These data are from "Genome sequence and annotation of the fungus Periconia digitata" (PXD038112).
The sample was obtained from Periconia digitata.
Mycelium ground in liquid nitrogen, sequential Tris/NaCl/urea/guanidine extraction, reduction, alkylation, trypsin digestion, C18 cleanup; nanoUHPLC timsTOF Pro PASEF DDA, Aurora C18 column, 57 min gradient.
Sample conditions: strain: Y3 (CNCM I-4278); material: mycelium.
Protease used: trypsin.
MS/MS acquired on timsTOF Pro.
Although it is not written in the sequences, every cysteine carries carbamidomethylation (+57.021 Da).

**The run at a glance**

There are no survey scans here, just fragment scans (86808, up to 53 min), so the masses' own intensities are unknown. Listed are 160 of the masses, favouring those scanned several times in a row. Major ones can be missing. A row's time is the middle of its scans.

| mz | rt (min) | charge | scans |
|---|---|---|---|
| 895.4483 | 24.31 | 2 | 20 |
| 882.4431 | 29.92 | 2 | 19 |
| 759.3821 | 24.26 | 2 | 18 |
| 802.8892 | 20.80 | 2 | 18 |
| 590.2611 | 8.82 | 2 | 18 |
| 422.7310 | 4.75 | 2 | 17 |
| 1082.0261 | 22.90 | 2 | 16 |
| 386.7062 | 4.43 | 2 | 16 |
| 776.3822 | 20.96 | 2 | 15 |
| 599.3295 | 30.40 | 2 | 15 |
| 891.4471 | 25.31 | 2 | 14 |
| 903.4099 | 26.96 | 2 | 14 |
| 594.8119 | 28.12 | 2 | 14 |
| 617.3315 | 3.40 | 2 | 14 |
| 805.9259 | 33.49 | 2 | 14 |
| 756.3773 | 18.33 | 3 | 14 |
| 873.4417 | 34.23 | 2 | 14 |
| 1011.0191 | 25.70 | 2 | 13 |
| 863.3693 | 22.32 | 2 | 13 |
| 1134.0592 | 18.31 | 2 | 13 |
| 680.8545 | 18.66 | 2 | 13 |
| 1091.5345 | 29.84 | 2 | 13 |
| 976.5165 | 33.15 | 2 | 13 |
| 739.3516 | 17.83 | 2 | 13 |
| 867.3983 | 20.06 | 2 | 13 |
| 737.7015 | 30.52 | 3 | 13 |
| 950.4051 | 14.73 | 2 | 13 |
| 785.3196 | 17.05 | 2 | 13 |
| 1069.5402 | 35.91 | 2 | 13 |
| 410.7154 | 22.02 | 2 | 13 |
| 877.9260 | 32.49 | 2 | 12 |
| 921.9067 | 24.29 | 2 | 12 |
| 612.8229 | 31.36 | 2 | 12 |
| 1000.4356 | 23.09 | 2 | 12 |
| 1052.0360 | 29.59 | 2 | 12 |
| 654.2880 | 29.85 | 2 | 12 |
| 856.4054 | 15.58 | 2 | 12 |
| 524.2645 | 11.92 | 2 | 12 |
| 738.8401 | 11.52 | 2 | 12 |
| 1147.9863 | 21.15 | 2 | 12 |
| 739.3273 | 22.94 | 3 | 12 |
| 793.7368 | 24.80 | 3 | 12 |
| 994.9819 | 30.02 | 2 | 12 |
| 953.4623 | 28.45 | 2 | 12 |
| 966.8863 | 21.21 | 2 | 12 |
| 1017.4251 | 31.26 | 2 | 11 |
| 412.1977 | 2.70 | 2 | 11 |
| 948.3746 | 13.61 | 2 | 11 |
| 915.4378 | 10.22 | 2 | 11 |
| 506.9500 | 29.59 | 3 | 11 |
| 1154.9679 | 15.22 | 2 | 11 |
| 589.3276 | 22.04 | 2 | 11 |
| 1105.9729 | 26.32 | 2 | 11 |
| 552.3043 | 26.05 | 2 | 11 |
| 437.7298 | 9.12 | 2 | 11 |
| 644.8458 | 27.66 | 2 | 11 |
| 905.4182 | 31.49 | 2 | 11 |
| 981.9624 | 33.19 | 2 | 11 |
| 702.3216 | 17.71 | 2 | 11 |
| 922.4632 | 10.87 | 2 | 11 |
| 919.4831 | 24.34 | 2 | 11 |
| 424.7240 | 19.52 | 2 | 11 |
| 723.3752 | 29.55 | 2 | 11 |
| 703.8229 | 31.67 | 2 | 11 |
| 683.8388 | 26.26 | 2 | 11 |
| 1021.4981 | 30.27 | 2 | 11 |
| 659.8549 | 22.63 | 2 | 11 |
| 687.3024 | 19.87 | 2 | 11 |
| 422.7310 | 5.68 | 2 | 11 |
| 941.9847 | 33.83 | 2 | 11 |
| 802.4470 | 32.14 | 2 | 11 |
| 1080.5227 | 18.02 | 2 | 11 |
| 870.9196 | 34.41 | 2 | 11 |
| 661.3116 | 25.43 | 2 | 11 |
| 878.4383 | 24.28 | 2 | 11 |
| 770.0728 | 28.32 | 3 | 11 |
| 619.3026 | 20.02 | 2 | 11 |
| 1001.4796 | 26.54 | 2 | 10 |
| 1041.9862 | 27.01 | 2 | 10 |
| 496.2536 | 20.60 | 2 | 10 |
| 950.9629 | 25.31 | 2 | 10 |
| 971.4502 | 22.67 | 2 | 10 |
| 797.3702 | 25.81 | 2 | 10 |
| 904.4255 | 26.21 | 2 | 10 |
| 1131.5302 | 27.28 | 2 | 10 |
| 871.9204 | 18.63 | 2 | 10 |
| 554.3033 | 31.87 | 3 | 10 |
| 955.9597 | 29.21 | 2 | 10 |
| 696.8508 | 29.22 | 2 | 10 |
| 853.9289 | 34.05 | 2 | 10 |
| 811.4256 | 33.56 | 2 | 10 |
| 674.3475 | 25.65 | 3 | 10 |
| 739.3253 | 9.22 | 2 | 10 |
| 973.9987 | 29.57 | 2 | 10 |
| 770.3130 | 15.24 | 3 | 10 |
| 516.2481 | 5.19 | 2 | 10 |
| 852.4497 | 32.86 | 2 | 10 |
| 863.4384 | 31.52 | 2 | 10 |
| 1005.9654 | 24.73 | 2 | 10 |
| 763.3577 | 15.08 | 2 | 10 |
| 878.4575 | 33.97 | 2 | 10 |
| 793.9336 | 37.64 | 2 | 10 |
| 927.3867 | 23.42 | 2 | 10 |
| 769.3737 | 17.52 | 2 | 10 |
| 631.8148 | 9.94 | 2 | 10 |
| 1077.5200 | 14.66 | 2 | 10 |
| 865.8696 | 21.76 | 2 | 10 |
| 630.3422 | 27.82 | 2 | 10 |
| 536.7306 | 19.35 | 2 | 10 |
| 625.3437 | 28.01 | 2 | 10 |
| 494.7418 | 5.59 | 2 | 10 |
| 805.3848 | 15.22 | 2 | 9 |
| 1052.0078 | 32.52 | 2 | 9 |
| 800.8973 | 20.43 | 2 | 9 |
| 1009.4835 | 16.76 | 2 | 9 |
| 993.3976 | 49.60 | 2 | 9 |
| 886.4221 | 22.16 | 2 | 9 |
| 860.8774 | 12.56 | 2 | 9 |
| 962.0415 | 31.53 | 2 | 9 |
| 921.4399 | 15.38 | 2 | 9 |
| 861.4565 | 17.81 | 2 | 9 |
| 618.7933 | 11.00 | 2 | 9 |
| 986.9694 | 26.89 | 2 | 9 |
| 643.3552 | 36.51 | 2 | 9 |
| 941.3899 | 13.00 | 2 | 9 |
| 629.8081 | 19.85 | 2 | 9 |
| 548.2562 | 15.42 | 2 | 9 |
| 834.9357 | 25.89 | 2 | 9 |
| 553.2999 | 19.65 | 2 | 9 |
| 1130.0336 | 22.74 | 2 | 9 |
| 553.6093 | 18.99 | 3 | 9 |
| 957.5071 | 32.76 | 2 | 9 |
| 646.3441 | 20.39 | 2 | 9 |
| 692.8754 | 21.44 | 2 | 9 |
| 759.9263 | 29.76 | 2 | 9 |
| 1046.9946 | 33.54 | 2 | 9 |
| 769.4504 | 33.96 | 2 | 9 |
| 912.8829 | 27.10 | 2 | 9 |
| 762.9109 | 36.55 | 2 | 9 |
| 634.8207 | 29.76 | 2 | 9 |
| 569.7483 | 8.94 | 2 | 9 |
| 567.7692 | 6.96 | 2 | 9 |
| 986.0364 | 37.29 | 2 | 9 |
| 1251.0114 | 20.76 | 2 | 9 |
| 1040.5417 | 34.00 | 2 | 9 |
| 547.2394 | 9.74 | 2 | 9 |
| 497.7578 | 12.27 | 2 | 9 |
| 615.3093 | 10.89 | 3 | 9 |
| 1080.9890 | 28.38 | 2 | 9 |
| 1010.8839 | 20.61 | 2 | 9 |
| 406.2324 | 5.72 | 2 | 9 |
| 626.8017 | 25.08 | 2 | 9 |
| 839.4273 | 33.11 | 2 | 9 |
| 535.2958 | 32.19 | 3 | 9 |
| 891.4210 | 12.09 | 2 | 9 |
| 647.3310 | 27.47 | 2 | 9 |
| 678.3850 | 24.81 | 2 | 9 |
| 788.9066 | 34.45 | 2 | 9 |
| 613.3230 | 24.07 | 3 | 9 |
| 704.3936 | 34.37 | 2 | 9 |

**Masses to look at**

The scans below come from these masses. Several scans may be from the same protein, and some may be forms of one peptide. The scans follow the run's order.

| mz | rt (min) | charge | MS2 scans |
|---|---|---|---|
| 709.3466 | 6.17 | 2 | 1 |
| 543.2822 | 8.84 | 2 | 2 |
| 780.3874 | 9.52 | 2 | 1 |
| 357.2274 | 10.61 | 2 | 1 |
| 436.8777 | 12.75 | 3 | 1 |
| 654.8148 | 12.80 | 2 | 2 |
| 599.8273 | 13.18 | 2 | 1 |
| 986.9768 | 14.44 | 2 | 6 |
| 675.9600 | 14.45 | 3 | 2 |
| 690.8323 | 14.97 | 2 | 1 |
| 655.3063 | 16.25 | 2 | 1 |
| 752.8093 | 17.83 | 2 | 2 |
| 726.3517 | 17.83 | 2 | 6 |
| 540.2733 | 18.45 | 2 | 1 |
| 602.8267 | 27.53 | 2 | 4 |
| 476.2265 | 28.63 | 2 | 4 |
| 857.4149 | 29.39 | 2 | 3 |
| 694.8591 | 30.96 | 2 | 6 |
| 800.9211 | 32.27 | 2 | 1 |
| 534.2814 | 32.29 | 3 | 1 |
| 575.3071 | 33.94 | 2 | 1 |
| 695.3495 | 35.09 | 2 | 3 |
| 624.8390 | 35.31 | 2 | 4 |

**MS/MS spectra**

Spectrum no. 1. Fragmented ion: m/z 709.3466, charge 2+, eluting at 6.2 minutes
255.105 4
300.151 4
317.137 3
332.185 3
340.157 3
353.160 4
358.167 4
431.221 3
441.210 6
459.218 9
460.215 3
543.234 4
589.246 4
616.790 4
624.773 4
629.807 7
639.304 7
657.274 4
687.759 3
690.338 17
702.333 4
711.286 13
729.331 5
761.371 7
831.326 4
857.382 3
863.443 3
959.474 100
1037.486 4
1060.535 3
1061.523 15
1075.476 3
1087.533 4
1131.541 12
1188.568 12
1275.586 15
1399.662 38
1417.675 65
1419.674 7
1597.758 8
Peak assignments:
- internal-TPT, 300.151
- y3, 332.185
- b5-H2O, 340.157
- b5, 358.167
- a6, 431.221
- b6-H2O, 441.210
- b6, 459.218
- y14-NH3^2+, 629.807
- b8-H2O, 639.304
- y7, 690.338
- y8, 761.371
- y10, 959.474
- y11, 1060.535
- y12, 1131.541
- y13, 1188.568
- y14, 1275.586
- parent, 1417.675
Peptide call: AASGATPTAATGEQGK
Match confidence: 90%
Other possibilities: none
Source protein: tRNA-binding domain-containing protein (PDIGIT_LOCUS1919, A0A9W4XHN4)

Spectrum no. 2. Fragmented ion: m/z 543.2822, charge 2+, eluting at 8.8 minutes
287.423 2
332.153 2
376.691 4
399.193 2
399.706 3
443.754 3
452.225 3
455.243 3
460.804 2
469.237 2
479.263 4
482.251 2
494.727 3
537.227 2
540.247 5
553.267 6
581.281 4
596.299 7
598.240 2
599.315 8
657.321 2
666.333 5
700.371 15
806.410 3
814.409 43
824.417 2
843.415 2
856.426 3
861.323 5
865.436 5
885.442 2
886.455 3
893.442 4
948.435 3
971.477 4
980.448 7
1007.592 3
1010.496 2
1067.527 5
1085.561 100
Peak assignments:
- y3-NH3, 332.153
- y7-NH3^2+, 399.193
- y8-H2O^2+, 455.243
- b5-H2O, 469.237
- y5, 599.315
- y6, 700.371
- b8-H2O, 806.410
- y7, 814.409
- b8, 824.417
- b9-H2O, 893.442
Peptide call: SALNTHLSSR
Match confidence: 70%
Other possibilities: none
Source protein: tRNA-binding domain-containing protein (PDIGIT_LOCUS1919, A0A9W4XHN4), if the peptide is right

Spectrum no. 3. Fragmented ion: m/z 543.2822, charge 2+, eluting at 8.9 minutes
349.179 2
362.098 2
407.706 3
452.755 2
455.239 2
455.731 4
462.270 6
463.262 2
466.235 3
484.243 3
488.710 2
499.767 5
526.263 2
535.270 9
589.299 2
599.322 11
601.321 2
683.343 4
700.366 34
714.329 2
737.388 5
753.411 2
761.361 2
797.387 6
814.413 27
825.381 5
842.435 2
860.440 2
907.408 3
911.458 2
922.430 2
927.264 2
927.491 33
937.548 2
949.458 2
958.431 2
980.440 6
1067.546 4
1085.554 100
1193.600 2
Peak assignments:
- y3, 349.179
- y7^2+, 407.706
- y8-H2O^2+, 455.239
- y8-NH3^2+, 455.731
- y4, 462.270
- internal-LNTH, 466.235
- y9^2+, 499.767
- y5, 599.322
- y6-NH3, 683.343
- y6, 700.366
- b7, 737.388
- y7-NH3, 797.387
- y7, 814.413
- b9, 911.458
- y8, 927.491
- parent, 1085.554
Peptide call: SALNTHLSSR
Match confidence: 99%
Other possibilities: none
Source protein: tRNA-binding domain-containing protein (PDIGIT_LOCUS1919, A0A9W4XHN4)

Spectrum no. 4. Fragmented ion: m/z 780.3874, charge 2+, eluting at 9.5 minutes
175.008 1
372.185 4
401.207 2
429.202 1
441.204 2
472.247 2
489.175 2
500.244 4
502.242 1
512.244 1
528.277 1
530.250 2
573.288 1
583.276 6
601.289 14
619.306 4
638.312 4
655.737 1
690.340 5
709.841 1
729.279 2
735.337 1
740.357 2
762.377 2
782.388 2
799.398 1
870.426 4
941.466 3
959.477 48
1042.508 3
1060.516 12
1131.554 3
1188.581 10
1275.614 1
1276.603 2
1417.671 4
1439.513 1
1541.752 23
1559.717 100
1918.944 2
Against scan 1, the neutral mass is about 142.08 Da heavier. The peaks in common include scan 1's y7, y10, y11, y12, y13 and y14. Shifted by that mass: scan 1's b5 to 500.244 (b7 here), b6 to 601.289 (b8 here).
Peak assignments:
- b5, 372.185
- b6, 429.202
- a7, 472.247
- b7, 500.244
- b8-H2O, 583.276
- b8, 601.289
- y6, 619.306
- y14^2+, 638.312
- y7, 690.340
- b10, 799.398
- b11, 870.426
- b12, 941.466
- y10, 959.477
- b13, 1042.508
- y11, 1060.516
- y12, 1131.554
- y13, 1188.581
- y14, 1275.614
- y16, 1417.671
Peptide call: AAAASGATPTAATGEQGK
Match confidence: 99%
Other possibilities: none
Source protein: tRNA-binding domain-containing protein (PDIGIT_LOCUS1919, A0A9W4XHN4)

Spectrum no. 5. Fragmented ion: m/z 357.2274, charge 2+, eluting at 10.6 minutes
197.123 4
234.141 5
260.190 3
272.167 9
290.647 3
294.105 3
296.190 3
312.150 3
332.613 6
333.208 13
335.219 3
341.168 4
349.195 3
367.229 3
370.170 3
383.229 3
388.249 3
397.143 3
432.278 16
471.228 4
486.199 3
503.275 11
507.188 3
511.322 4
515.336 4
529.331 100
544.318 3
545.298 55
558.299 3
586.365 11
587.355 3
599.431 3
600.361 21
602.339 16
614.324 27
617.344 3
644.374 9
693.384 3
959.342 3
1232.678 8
Peak assignments:
- y2, 234.141
- internal-PVV, 296.190
- y3, 333.208
- internal-APVV, 367.229
- y4, 432.278
- y5-H2O, 511.322
- y5, 529.331
- y6, 600.361
Peptide call: LAPVVSK
Match confidence: 95%
Other possibilities: none
Source protein: tRNA-binding domain-containing protein (PDIGIT_LOCUS1919, A0A9W4XHN4)

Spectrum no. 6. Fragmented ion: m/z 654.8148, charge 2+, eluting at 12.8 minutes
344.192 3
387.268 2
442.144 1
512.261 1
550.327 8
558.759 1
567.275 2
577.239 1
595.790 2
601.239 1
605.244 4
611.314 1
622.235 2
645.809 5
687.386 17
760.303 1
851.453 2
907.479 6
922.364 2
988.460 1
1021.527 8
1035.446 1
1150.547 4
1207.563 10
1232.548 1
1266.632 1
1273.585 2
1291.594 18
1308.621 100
Peak assignments:
- y5^2+, 344.192
- y3, 387.268
- b5-NH3, 442.144
- y4, 550.327
- b10-H2O^2+, 558.759
- y9-NH3^2+, 567.275
- y10-NH3^2+, 595.790
- b6, 622.235
- parent-H2O^2+, 645.809
- y5, 687.386
- y7, 907.479
- b8, 922.364
- y8, 1021.527
- b9, 1035.446
- y9, 1150.547
- y10, 1207.563
- parent, 1308.621
Peptide call: TGENGYHYIVR
Match confidence: 99%
Other possibilities: none
Source protein: tRNA-binding domain-containing protein (PDIGIT_LOCUS1919, A0A9W4XHN4)

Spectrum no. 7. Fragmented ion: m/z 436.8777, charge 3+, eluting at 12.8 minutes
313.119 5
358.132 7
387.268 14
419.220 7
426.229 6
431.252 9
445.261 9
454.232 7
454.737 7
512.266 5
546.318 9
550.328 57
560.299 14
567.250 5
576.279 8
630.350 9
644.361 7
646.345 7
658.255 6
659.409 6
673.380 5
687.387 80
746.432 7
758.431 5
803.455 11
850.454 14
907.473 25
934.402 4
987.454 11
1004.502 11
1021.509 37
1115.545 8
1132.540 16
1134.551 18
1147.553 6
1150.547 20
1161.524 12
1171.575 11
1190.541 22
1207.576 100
Same neutral mass as scan 6, at another charge and at about the same time. The peaks in common include scan 6's y3, y4, y5, y7, y8, y9 and y10.
Peak assignments:
- internal-GENG, 358.132
- y3, 387.268
- y7^2+, 454.232
- y7^2+ M+1, 454.737
- y4, 550.328
- y5, 687.387
- y6, 850.454
- y7, 907.473
- y8-NH3, 1004.502
- y8, 1021.509
- y9-H2O, 1132.540
- y9, 1150.547
- y10-NH3, 1190.541
- y10, 1207.576
Peptide call: TGENGYHYIVR
Match confidence: 99%
Other possibilities: none
Source protein: tRNA-binding domain-containing protein (PDIGIT_LOCUS1919, A0A9W4XHN4)

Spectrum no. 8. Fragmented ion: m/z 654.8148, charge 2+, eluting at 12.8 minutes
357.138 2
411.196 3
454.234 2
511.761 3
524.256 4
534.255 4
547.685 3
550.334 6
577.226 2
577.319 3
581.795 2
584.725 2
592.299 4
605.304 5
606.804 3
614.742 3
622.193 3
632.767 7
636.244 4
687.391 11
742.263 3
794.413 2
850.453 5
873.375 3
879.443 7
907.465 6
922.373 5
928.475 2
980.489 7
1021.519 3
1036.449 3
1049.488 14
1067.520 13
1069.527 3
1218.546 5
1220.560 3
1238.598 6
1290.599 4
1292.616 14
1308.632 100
The same precursor as scan 6 and at about the same time. The peaks in common include scan 6's b8, y4, y5, y7 and y8.
Peak assignments:
- y7^2+, 454.234
- y4, 550.334
- y5, 687.391
- y6, 850.453
- y7, 907.465
- b8, 922.373
- y8, 1021.519
- parent, 1308.632
Peptide call: TGENGYHYIVR
Match confidence: 90%
Other possibilities: none
Source protein: tRNA-binding domain-containing protein (PDIGIT_LOCUS1919, A0A9W4XHN4)

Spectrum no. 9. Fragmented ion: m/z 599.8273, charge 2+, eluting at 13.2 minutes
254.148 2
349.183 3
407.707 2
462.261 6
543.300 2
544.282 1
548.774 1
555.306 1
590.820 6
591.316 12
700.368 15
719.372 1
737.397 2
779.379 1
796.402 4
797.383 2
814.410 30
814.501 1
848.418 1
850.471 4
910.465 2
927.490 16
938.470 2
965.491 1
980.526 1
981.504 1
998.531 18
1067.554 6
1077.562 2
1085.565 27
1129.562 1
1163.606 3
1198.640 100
Relative to scan 3, the neutral mass is about 113.09 Da heavier. Recurring here: that scan's y3, y4, y6, y7, y7^2+ and y8. Moved by the same mass: that scan's b7 to 850.471 (b8 here).
Peak assignments:
- b3-H2O, 254.148
- y3, 349.183
- y7^2+, 407.707
- y4, 462.261
- parent-H2O^2+, 590.820
- parent-NH3^2+, 591.316
- y6, 700.368
- b7-H2O, 719.372
- b7, 737.397
- y7-H2O, 796.402
- y7-NH3, 797.383
- y7, 814.410
- b8, 850.471
- y8-NH3, 910.465
- y8, 927.490
- y9-H2O, 980.526
- y9-NH3, 981.504
- y9, 998.531
- y10-H2O, 1067.554
- y10, 1085.565
- parent, 1198.640
Peptide call: LSALNTHLSSR
Match confidence: 99%
Other possibilities: none
Source protein: tRNA-binding domain-containing protein (PDIGIT_LOCUS1919, A0A9W4XHN4)

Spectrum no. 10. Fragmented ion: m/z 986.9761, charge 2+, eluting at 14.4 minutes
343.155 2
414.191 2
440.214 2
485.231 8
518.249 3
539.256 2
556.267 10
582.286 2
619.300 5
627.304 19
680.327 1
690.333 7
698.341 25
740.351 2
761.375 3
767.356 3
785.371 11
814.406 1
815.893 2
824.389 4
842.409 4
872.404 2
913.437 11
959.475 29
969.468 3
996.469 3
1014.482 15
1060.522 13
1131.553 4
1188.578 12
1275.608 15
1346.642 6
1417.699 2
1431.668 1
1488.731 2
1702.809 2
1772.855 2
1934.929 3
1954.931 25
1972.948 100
Against scan 4, the neutral mass is about 413.18 Da heavier. Recurring here: scan 4's y6, y7, y10, y11, y12, y13, y14 and y16. Moved by the same mass: scan 4's b5 to 785.371 (b10 here), b7 to 913.437 (b12 here), b8 to 1014.482 (b13 here).
Peak assignments:
- b4, 343.155
- b5, 414.191
- b6, 485.231
- y5, 518.249
- b7, 556.267
- y6, 619.300
- b8, 627.304
- b9-H2O, 680.327
- y7, 690.333
- b9, 698.341
- y8, 761.375
- b10-H2O, 767.356
- b10, 785.371
- y19^2+, 815.893
- b11-H2O, 824.389
- b11, 842.409
- b12, 913.437
- y10, 959.475
- b13-H2O, 996.469
- b13, 1014.482
- y11, 1060.522
- y12, 1131.553
- y13, 1188.578
- y14, 1275.608
- y15, 1346.642
- y16, 1417.699
- y17, 1488.731
- y21, 1772.855
- parent, 1972.948
Peptide call: EAAAAAAAASGATPTAATGEQGK
Match confidence: 98%
Other possibilities: none
Source protein: tRNA-binding domain-containing protein (PDIGIT_LOCUS1919, A0A9W4XHN4)

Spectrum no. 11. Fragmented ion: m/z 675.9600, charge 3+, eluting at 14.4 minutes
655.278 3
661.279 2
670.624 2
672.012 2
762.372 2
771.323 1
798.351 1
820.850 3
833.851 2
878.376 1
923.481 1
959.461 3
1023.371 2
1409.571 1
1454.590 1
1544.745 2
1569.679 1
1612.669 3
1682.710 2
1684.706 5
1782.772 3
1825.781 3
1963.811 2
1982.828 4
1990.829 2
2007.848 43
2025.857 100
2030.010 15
Peak assignments:
- y17^2+, 771.323
- y19-NH3^2+, 833.851
- y18, 1612.669
- y21, 1825.781
- parent, 2025.857
Peptide call: EAAAAAAAASGATPTAATGEQGK with an iron(III) ion in place of three protons (+52.911 Da) (unlocalised)
Match confidence: 35%
Other possibilities: none
Source protein: tRNA-binding domain-containing protein (PDIGIT_LOCUS1919, A0A9W4XHN4), if the peptide is right

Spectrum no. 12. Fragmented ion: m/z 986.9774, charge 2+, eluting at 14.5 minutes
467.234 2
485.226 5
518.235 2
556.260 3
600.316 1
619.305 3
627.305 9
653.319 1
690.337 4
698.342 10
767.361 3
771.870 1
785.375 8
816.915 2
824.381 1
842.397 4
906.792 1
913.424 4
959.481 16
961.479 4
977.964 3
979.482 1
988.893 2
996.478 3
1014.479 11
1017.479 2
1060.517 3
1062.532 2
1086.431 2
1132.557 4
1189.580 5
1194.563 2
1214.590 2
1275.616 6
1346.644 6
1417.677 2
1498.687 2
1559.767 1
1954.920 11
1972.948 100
Same precursor as scan 10 and at about the same time. Recurring here: that scan's b13, y6, y7, y10, y11, y14, y15 and y16.
Peak assignments:
- b6, 485.226
- b7, 556.260
- y6, 619.305
- b8, 627.305
- y7, 690.337
- b9, 698.342
- b10-H2O, 767.361
- y18-NH3^2+, 771.870
- b10, 785.375
- b11-H2O, 824.381
- b11, 842.397
- b12, 913.424
- y10, 959.481
- parent-H2O^2+, 977.964
- b13-H2O, 996.478
- b13, 1014.479
- y11, 1060.517
- b15-H2O, 1194.563
- y14, 1275.616
- y15, 1346.644
- y16, 1417.677
- y18, 1559.767
- parent, 1972.948
Peptide call: EAAAAAAAASGATPTAATGEQGK
Match confidence: 98%
Other possibilities: none
Source protein: tRNA-binding domain-containing protein (PDIGIT_LOCUS1919, A0A9W4XHN4)

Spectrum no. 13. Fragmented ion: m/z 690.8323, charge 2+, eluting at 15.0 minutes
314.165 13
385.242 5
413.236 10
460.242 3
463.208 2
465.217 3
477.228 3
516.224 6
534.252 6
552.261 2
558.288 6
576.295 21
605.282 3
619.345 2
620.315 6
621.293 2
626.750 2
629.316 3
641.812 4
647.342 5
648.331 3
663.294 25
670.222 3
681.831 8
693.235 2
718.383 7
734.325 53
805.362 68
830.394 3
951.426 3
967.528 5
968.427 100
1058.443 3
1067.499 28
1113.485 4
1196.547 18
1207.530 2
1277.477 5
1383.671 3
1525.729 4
Peak assignments:
- b3, 314.165
- a4, 385.242
- b4, 413.236
- y10^2+, 534.252
- b5-H2O, 558.288
- b5, 576.295
- a6, 619.345
- b6, 647.342
- y6, 663.294
- parent-H2O^2+, 681.831
- b7, 718.383
- y7, 734.325
- y8, 805.362
- y9, 968.427
- y10, 1067.499
- y11, 1196.547
Peptide call: IAEVYAASDAQDK
Match confidence: 99%
Other possibilities: none
Source protein: Catalase-peroxidase (katG, A0A9W4U6S2)

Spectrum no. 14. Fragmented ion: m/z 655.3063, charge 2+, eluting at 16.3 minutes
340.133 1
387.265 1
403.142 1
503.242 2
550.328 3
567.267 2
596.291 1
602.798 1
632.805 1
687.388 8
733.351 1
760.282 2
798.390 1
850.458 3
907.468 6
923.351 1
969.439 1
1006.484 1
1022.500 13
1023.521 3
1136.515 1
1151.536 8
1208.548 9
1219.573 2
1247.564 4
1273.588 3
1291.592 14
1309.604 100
Against scan 6, the neutral mass is about 0.98 Da heavier. Recurring here: that scan's y3, y4, y5 and y7. Moved by the same mass: scan 6's b8 to 923.351, y8 to 1022.500, y9 to 1151.536, y10 to 1208.548.
Peak assignments:
- y3, 387.265
- b4, 403.142
- y8-NH3^2+, 503.242
- y4, 550.328
- y9-H2O^2+, 567.267
- y5, 687.388
- b7, 760.282
- y6, 850.458
- y7, 907.468
- b8, 923.351
- y8, 1022.500
- y9, 1151.536
- y10, 1208.548
- parent, 1309.604
Peptide call: TGEN(+0.98)GYHYIVR
Match confidence: 99%
Other possibilities: none
Source protein: tRNA-binding domain-containing protein (PDIGIT_LOCUS1919, A0A9W4XHN4)

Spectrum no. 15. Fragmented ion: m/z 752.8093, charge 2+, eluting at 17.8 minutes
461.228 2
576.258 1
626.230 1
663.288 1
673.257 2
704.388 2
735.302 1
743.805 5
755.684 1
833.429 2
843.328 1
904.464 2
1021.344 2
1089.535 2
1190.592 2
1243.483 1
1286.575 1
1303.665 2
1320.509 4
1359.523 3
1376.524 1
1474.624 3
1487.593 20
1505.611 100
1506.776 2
Peak assignments:
- y4, 461.228
- y5, 576.258
- y6, 663.288
- parent-H2O^2+, 743.805
- b12, 1243.483
- y12, 1320.509
Peptide call: AIAEVYAASDAQDK with an iron(III) ion in place of three protons (+52.911 Da); the site is not settled
Match confidence: 40%
Other possibilities: none
Source protein: Catalase-peroxidase (katG, A0A9W4U6S2), if the peptide is right

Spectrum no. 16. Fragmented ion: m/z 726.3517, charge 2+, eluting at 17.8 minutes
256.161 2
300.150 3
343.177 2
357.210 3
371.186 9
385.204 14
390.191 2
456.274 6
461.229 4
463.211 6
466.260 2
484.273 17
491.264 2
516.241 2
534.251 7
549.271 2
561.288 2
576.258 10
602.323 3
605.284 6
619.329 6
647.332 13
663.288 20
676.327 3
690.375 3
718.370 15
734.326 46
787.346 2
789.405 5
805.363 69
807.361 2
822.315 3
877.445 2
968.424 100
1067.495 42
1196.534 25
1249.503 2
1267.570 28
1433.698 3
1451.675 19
Against scan 13, this peptide measures about 71.04 Da heavier. Recurring here: that scan's y6, y7, y8, y9, y10, y10^2+ and y11. Moved by the same mass: scan 13's b3 to 385.204 (b4 here), b4 to 484.273 (b5 here), b5 to 647.332 (b6 here), b6 to 718.370 (b7 here), b7 to 789.405 (b8 here).
Peak assignments:
- b3, 256.161
- a4, 357.210
- b4, 385.204
- y3, 390.191
- y4, 461.229
- b5-H2O, 466.260
- b5, 484.273
- y10^2+, 534.251
- y5, 576.258
- b6, 647.332
- y6, 663.288
- a7, 690.375
- b7, 718.370
- y7, 734.326
- y8-H2O, 787.346
- b8, 789.405
- y8, 805.363
- y9, 968.424
- y10, 1067.495
- y11, 1196.534
- y12, 1267.570
Peptide call: AIAEVYAASDAQDK
Match confidence: 99%
Other possibilities: none
Source protein: Catalase-peroxidase (katG, A0A9W4U6S2)

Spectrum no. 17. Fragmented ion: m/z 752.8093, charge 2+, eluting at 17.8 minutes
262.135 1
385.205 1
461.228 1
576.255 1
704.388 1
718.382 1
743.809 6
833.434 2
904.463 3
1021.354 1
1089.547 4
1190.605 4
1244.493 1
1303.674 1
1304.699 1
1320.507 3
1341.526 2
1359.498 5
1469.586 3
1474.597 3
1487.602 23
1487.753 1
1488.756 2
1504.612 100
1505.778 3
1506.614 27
Peak assignments:
- y2, 262.135
- b4, 385.205
- y4, 461.228
- b7, 718.382
- parent-H2O^2+, 743.809
- y9, 1021.354
- y12, 1320.507
- parent, 1504.612
Peptide call: AIAEVYAASDAQDK plus an iron(III) ion in place of three protons (+52.911 Da), site not determined
Match confidence: 40%
Other possibilities: none
Source protein: Catalase-peroxidase (katG, A0A9W4U6S2), if the peptide is right

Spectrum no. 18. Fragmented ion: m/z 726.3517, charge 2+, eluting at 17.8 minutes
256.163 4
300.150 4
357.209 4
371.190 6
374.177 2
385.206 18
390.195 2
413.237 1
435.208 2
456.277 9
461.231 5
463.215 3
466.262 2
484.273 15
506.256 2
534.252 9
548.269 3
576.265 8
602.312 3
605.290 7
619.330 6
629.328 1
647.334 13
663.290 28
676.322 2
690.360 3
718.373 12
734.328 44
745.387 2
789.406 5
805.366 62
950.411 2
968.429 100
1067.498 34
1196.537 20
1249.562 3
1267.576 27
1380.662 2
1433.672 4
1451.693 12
Same precursor as scan 16 and at about the same time. Recurring here: that scan's y6, y7, y8, y9, y10, y10^2+, y11 and y12.
Peak assignments:
- b3, 256.163
- a4, 357.209
- b4, 385.206
- y3, 390.195
- internal-IAEV, 413.237
- a5, 456.277
- y4, 461.231
- internal-AEVY, 463.215
- b5-H2O, 466.262
- b5, 484.273
- y10^2+, 534.252
- y5, 576.265
- b6-H2O, 629.328
- b6, 647.334
- y6, 663.290
- b7, 718.373
- y7, 734.328
- b8, 789.406
- y8, 805.366
- y9-H2O, 950.411
- y9, 968.429
- y10, 1067.498
- y11, 1196.537
- y12-H2O, 1249.562
- y12, 1267.576
- y13, 1380.662
- parent, 1451.693
Peptide call: AIAEVYAASDAQDK
Match confidence: 99%
Other possibilities: none
Source protein: Catalase-peroxidase (katG, A0A9W4U6S2)

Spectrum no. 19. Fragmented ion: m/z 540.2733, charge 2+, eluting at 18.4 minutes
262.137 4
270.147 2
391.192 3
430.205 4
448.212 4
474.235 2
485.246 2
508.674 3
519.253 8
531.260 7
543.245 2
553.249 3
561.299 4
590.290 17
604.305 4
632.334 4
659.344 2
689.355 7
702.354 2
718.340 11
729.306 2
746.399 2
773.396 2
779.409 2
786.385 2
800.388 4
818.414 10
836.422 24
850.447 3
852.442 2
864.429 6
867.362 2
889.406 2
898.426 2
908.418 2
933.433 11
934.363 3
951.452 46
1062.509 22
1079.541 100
Peak assignments:
- y2, 262.137
- b3, 391.192
- y3-H2O, 430.205
- y3, 448.212
- y4, 519.253
- parent-H2O^2+, 531.260
- b5, 561.299
- y5, 590.290
- b6, 632.334
- y6, 689.355
- b7-H2O, 800.388
- b7, 818.414
- y7, 836.422
- b8, 933.433
- y8, 951.452
- parent, 1079.541
Peptide call: KDFVAAWDK
Match confidence: 99%
Other possibilities: none
Source protein: Catalase-peroxidase (katG, A0A9W4U6S2)

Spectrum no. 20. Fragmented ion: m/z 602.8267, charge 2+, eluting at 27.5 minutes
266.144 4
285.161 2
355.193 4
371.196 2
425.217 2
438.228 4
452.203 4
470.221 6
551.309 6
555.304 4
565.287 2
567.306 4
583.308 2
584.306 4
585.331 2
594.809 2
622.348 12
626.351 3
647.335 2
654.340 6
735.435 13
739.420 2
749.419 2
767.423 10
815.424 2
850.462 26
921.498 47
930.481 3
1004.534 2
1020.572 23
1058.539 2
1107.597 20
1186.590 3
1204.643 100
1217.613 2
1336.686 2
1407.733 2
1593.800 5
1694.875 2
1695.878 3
Peak assignments:
- b3-H2O, 266.144
- b4, 355.193
- y3, 438.228
- b5-H2O, 452.203
- b5, 470.221
- y4, 551.309
- b6-H2O, 565.287
- b6, 583.308
- y5, 622.348
- b7, 654.340
- y6, 735.435
- b8-H2O, 749.419
- b8, 767.423
- y7, 850.462
- y8, 921.498
- b9, 930.481
- y9, 1020.572
- b10, 1058.539
- y10, 1107.597
- parent, 1204.643
Peptide call: PSVADIALYQK
Match confidence: 99%
Other possibilities: none
Source protein: tRNA-binding domain-containing protein (PDIGIT_LOCUS1919, A0A9W4XHN4)

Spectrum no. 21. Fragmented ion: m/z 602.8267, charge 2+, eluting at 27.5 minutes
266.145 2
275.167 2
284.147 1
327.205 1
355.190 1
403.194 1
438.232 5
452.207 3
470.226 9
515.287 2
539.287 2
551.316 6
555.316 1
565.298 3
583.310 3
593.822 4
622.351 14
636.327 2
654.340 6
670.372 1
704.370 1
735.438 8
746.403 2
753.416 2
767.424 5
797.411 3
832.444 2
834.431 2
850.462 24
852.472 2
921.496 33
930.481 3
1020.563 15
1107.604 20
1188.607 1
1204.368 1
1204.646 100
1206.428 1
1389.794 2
Same precursor as scan 20 and at about the same time. Recurring here: that scan's y3, y4, y5, y6, y7, y8, y9 and y10.
Peak assignments:
- b3-H2O, 266.145
- y2, 275.167
- b4, 355.190
- y3, 438.232
- b5-H2O, 452.207
- b5, 470.226
- y4, 551.316
- b6-H2O, 565.298
- b6, 583.310
- parent-H2O^2+, 593.822
- y5, 622.351
- b7-H2O, 636.327
- b7, 654.340
- y6, 735.438
- b8, 767.424
- y7-H2O, 832.444
- y7, 850.462
- y8, 921.496
- b9, 930.481
- y9, 1020.563
- y10, 1107.604
- parent, 1204.646
Peptide call: PSVADIALYQK
Match confidence: 99%
Other possibilities: none
Source protein: tRNA-binding domain-containing protein (PDIGIT_LOCUS1919, A0A9W4XHN4)

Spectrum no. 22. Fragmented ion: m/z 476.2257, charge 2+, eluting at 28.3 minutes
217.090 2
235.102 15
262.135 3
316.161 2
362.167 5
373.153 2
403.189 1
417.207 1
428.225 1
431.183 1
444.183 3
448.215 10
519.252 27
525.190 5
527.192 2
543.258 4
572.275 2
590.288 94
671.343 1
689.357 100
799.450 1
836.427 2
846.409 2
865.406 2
Compared with scan 19, this peptide measures about 128.10 Da lighter. The peaks in common include scan 19's y2, y3, y4, y5, y6 and y7.
Peak assignments:
- a2, 235.102
- y2, 262.135
- b3, 362.167
- internal-VAAW, 428.225
- y3-NH3, 431.183
- internal-AAWD, 444.183
- y3, 448.215
- y4, 519.252
- y5-H2O, 572.275
- y5, 590.288
- y6-H2O, 671.343
- y6, 689.357
- y7, 836.427
Peptide call: DFVAAWDK
Match confidence: 99%
Other possibilities: none
Source protein: Catalase-peroxidase (katG, A0A9W4U6S2)

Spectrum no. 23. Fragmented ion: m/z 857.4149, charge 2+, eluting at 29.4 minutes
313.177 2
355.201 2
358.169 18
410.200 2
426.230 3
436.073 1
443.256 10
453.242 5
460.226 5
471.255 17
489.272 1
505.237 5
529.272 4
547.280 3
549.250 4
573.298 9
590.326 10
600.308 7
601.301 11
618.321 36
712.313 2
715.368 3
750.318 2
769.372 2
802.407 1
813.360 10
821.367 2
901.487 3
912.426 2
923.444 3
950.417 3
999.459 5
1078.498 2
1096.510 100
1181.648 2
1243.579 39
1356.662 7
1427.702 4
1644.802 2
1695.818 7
Peak assignments:
- b4, 358.169
- a5, 443.256
- b5-H2O, 453.242
- b5, 471.255
- y5, 549.250
- a6, 590.326
- b6-H2O, 600.308
- b6-NH3, 601.301
- b6, 618.321
- y6, 712.313
- b7, 715.368
- y14-H2O^2+, 769.372
- b8, 802.407
- y7, 813.360
- y8, 912.426
- y9, 999.459
- y10-H2O, 1078.498
- y10, 1096.510
- y11, 1243.579
- y12, 1356.662
- y13, 1427.702
Peptide call: ASQALFPSVTYSDAEK
Match confidence: 99%
Other possibilities: none
Source protein: tRNA-binding domain-containing protein (PDIGIT_LOCUS1919, A0A9W4XHN4)

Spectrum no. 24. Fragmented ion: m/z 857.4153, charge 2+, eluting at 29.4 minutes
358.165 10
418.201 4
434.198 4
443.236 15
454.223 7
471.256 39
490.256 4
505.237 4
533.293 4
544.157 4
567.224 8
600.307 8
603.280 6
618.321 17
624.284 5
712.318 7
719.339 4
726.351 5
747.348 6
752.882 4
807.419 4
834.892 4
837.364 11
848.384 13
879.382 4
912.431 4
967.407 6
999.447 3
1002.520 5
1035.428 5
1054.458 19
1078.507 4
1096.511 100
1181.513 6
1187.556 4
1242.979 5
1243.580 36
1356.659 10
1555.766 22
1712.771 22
The same precursor as scan 23 and at about the same time. The peaks in common include that scan's b5, b6, y6, y8, y9, y10, y11 and y12.
Peak assignments:
- b4, 358.165
- b5-NH3, 454.223
- b5, 471.256
- b6-H2O, 600.307
- b6, 618.321
- y6, 712.318
- y8, 912.431
- y9, 999.447
- b10, 1002.520
- y10-H2O, 1078.507
- y10, 1096.511
- y11, 1243.580
- y12, 1356.659
- y14, 1555.766
Peptide call: ASQALFPSVTYSDAEK
Match confidence: 90%
Other possibilities: none
Source protein: tRNA-binding domain-containing protein (PDIGIT_LOCUS1919, A0A9W4XHN4)

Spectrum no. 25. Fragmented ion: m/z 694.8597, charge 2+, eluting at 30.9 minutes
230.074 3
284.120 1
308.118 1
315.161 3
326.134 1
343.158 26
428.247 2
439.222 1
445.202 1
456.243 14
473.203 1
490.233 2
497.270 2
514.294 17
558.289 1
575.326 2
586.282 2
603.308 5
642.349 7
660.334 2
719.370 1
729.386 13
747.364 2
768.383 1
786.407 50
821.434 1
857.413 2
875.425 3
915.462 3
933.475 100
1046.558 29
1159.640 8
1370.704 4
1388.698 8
Peak assignments:
- b2, 230.074
- a3, 315.161
- b3-NH3, 326.134
- b3, 343.158
- a4, 428.247
- b4-NH3, 439.222
- b4, 456.243
- y4-NH3, 497.270
- y4, 514.294
- b5-NH3, 586.282
- b5, 603.308
- y5, 642.349
- b6, 660.334
- a7, 719.370
- y6, 729.386
- b7, 747.364
- y7, 786.407
- b8-H2O, 857.413
- b8, 875.425
- y8-H2O, 915.462
- y8, 933.475
- y9, 1046.558
- y10, 1159.640
Peptide call: NDLIFGSQPELR
Match confidence: 99%
Other possibilities: none
Source protein: Catalase-peroxidase (katG, A0A9W4U6S2)

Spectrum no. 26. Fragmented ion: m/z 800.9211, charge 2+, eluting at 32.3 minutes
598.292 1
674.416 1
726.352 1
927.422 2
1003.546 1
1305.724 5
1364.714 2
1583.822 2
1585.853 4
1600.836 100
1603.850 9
Peak assignments:
- b5, 598.292
- y6, 674.416
- b6, 726.352
- b8, 927.422
- y9, 1003.546
- y12, 1364.714
- parent, 1600.836
Peptide call: HVDFVQNSPLFGLK
Match confidence: 90%
Other possibilities: none
Source protein: tRNA-binding domain-containing protein (PDIGIT_LOCUS1919, A0A9W4XHN4)

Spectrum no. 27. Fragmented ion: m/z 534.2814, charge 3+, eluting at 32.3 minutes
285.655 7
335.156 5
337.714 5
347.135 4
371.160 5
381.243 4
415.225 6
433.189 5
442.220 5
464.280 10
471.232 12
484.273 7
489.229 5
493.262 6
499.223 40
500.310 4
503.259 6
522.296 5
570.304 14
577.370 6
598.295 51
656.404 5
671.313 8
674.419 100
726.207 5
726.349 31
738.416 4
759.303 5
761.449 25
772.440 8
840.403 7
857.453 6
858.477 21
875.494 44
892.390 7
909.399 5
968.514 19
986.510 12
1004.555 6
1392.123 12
The same neutral mass as scan 26, in a different charge state and at about the same time. Shared peaks include scan 26's b5, b6 and y6.
Peak assignments:
- y6^2+, 337.714
- y4, 464.280
- a4, 471.232
- b4, 499.223
- a5, 570.304
- y5, 577.370
- b5, 598.295
- y6, 674.419
- b6, 726.349
- y7, 761.449
- b7, 840.403
- y8-NH3, 858.477
- y8, 875.494
- b8-H2O, 909.399
- y9-NH3, 986.510
Peptide call: HVDFVQNSPLFGLK
Match confidence: 99%
Other possibilities: none
Source protein: tRNA-binding domain-containing protein (PDIGIT_LOCUS1919, A0A9W4XHN4)

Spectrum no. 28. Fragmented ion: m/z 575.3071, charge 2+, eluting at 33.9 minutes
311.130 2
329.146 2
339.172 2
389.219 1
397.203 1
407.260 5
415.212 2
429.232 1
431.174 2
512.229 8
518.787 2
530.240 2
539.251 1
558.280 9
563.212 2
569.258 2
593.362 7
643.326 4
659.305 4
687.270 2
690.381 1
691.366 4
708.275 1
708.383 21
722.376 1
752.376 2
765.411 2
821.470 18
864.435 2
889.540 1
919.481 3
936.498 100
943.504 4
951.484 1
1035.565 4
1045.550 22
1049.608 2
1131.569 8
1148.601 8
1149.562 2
Peak assignments:
- b3-H2O, 311.130
- b3, 329.146
- y3, 407.260
- internal-DLDS, 431.174
- y5, 593.362
- y6-H2O, 690.381
- y6-NH3, 691.366
- y6, 708.383
- y7, 821.470
- y8, 936.498
- y9, 1035.565
Peptide call: NVDLDSVIFK
Match confidence: 99%
Other possibilities: none
Source protein: tRNA-binding domain-containing protein (PDIGIT_LOCUS1919, A0A9W4XHN4)

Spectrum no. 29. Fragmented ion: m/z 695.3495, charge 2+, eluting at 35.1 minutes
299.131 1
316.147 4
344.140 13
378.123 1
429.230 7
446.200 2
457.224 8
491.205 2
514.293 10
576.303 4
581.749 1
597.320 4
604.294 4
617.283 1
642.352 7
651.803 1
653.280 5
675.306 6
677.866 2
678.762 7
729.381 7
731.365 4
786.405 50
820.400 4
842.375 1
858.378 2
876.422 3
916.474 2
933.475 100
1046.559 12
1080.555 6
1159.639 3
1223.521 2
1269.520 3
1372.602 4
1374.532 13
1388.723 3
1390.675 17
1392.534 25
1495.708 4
Relative to scan 25, this peptide measures about 0.98 Da heavier. The peaks in common include scan 25's y4, y5, y6, y7, y8, y9 and y10. Moved by the same mass: scan 25's b3 to 344.140, b4 to 457.224, b5 to 604.294.
Peak assignments:
- a3, 316.147
- b3, 344.140
- a4, 429.230
- b4, 457.224
- y4, 514.293
- a5, 576.303
- b5, 604.294
- y5, 642.352
- y6, 729.381
- y7, 786.405
- b8-H2O, 858.378
- y8, 933.475
- y9, 1046.559
- y10, 1159.639
Peptide call: N(+0.98)DLIFGSQPELR
Match confidence: 95%
Other possibilities: none
Source protein: Catalase-peroxidase (katG, A0A9W4U6S2)

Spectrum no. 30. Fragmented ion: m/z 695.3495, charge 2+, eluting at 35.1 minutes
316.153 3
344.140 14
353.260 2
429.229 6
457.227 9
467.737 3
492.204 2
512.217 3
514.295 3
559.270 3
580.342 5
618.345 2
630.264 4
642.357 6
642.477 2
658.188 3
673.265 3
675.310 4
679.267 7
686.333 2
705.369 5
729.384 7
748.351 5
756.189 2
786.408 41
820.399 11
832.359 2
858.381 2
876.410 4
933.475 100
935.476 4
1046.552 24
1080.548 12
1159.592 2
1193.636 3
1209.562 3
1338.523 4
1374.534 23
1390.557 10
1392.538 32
The same precursor as scan 29 and at about the same time. The peaks in common include scan 29's b3, b4, y4, y5, y6, y7, y8 and y9.
Peak assignments:
- a3, 316.153
- b3, 344.140
- a4, 429.229
- b4, 457.227
- y4, 514.295
- y5, 642.357
- y6, 729.384
- b7, 748.351
- y7, 786.408
- b8, 876.410
- y8, 933.475
- y9, 1046.552
Peptide call: N(+0.98)DLIFGSQPELR
Match confidence: 95%
Other possibilities: none
Source protein: Catalase-peroxidase (katG, A0A9W4U6S2)

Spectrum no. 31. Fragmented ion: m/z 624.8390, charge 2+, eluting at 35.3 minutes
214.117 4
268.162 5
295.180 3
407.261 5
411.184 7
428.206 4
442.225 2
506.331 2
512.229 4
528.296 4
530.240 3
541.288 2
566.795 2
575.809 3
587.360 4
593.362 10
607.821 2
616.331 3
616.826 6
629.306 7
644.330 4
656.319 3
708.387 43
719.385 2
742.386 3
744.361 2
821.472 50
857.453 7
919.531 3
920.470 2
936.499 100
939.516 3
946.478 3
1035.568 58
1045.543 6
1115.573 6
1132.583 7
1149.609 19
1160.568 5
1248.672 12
Against scan 28, this peptide measures about 99.06 Da heavier. The peaks in common include scan 28's y3, y5, y6, y7, y8 and y9. Moved by the same mass: scan 28's b3 to 428.206 (b4 here).
Peak assignments:
- b2, 214.117
- y3, 407.261
- b4-NH3, 411.184
- b4, 428.206
- internal-NVDL, 442.225
- y4, 506.331
- b5, 541.288
- y10-NH3^2+, 566.795
- y5, 593.362
- parent-NH3^2+, 616.331
- b6, 656.319
- y6, 708.387
- y7, 821.472
- y8, 936.499
- y9, 1035.568
- y10-NH3, 1132.583
- y10, 1149.609
- parent, 1248.672
Peptide call: VNVDLDSVIFK
Match confidence: 99%
Other possibilities: none
Source protein: tRNA-binding domain-containing protein (PDIGIT_LOCUS1919, A0A9W4XHN4)

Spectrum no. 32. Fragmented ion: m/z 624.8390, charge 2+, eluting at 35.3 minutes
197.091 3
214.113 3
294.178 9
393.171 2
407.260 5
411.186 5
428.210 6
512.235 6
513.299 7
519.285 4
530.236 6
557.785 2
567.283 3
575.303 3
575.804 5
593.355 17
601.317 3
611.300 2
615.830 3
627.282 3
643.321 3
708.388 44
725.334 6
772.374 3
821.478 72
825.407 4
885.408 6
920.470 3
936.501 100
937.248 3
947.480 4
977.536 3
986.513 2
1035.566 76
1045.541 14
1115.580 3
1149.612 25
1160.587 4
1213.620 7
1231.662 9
Same precursor as scan 31 and at about the same time. The peaks in common include that scan's b4, y3, y5, y6, y7, y8, y9 and y10.
Peak assignments:
- b2-NH3, 197.091
- b2, 214.113
- y2, 294.178
- y3, 407.260
- b4-NH3, 411.186
- b4, 428.210
- y10^2+, 575.303
- y5, 593.355
- parent-H2O^2+, 615.830
- y6, 708.388
- b7-H2O, 725.334
- y7, 821.478
- b8-NH3, 825.407
- y8, 936.501
- y9, 1035.566
- y10, 1149.612
Peptide call: VNVDLDSVIFK
Match confidence: 99%
Other possibilities: none
Source protein: tRNA-binding domain-containing protein (PDIGIT_LOCUS1919, A0A9W4XHN4)

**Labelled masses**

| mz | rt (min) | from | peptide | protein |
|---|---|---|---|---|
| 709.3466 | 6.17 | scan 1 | AASGATPTAATGEQGK | tRNA-binding domain-containing protein (A0A9W4XHN4) |
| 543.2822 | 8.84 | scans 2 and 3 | SALNTHLSSR | tRNA-binding domain-containing protein (A0A9W4XHN4) |
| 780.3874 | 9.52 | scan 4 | AAAASGATPTAATGEQGK | tRNA-binding domain-containing protein (A0A9W4XHN4) |
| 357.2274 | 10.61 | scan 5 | LAPVVSK | tRNA-binding domain-containing protein (A0A9W4XHN4) |
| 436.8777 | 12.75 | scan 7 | TGENGYHYIVR | tRNA-binding domain-containing protein (A0A9W4XHN4) |
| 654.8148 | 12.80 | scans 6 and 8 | TGENGYHYIVR | tRNA-binding domain-containing protein (A0A9W4XHN4) |
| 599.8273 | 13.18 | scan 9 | LSALNTHLSSR | tRNA-binding domain-containing protein (A0A9W4XHN4) |
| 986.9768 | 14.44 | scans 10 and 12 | EAAAAAAAASGATPTAATGEQGK | tRNA-binding domain-containing protein (A0A9W4XHN4) |
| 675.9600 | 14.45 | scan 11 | EAAAAAAAASGATPTAATGEQGK with an iron(III) ion in place of three protons (+52.911 Da); the site is not settled (only a guess) | tRNA-binding domain-containing protein (A0A9W4XHN4), if the peptide is right |
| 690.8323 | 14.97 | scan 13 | IAEVYAASDAQDK | katG |
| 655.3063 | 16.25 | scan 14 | TGEN(+0.98)GYHYIVR | tRNA-binding domain-containing protein (A0A9W4XHN4) |
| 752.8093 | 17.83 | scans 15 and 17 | AIAEVYAASDAQDK + an iron(III) ion in place of three protons (+52.911 Da) (site open) (only a guess) | katG, if the peptide is right |
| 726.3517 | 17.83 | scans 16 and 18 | AIAEVYAASDAQDK | katG |
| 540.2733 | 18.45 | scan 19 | KDFVAAWDK | katG |
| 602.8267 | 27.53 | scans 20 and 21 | PSVADIALYQK | tRNA-binding domain-containing protein (A0A9W4XHN4) |
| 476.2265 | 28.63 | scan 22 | DFVAAWDK | katG |
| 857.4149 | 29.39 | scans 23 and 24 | ASQALFPSVTYSDAEK | tRNA-binding domain-containing protein (A0A9W4XHN4) |
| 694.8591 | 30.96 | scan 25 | NDLIFGSQPELR | katG |
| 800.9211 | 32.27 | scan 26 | HVDFVQNSPLFGLK | tRNA-binding domain-containing protein (A0A9W4XHN4) |
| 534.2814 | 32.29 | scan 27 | HVDFVQNSPLFGLK | tRNA-binding domain-containing protein (A0A9W4XHN4) |
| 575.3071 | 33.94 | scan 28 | NVDLDSVIFK | tRNA-binding domain-containing protein (A0A9W4XHN4) |
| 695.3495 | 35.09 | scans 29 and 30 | N(+0.98)DLIFGSQPELR | katG |
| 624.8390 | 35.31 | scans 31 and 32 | VNVDLDSVIFK | tRNA-binding domain-containing protein (A0A9W4XHN4) |

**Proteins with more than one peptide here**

- Scans 1, 3, 4, 5, 6, 7, 8, 9, 10, 12, 14, 20, 21, 23, 24, 26, 27, 28, 31 and 32: 12 peptides of tRNA-binding domain-containing protein (PDIGIT_LOCUS1919, A0A9W4XHN4). These scans cover residues 105-120, 147-157, 165-182, 189-213, 218-228 and 246-268 of its 523 residues. Scans 2 and 11 may belong here too.
- Scans 13, 16, 18, 19, 22, 25, 29 and 30: 5 peptides of Catalase-peroxidase (katG, A0A9W4U6S2). These scans cover residues 701-726 and 729-737 of its 757 residues. Scans 15 and 17 may belong here too.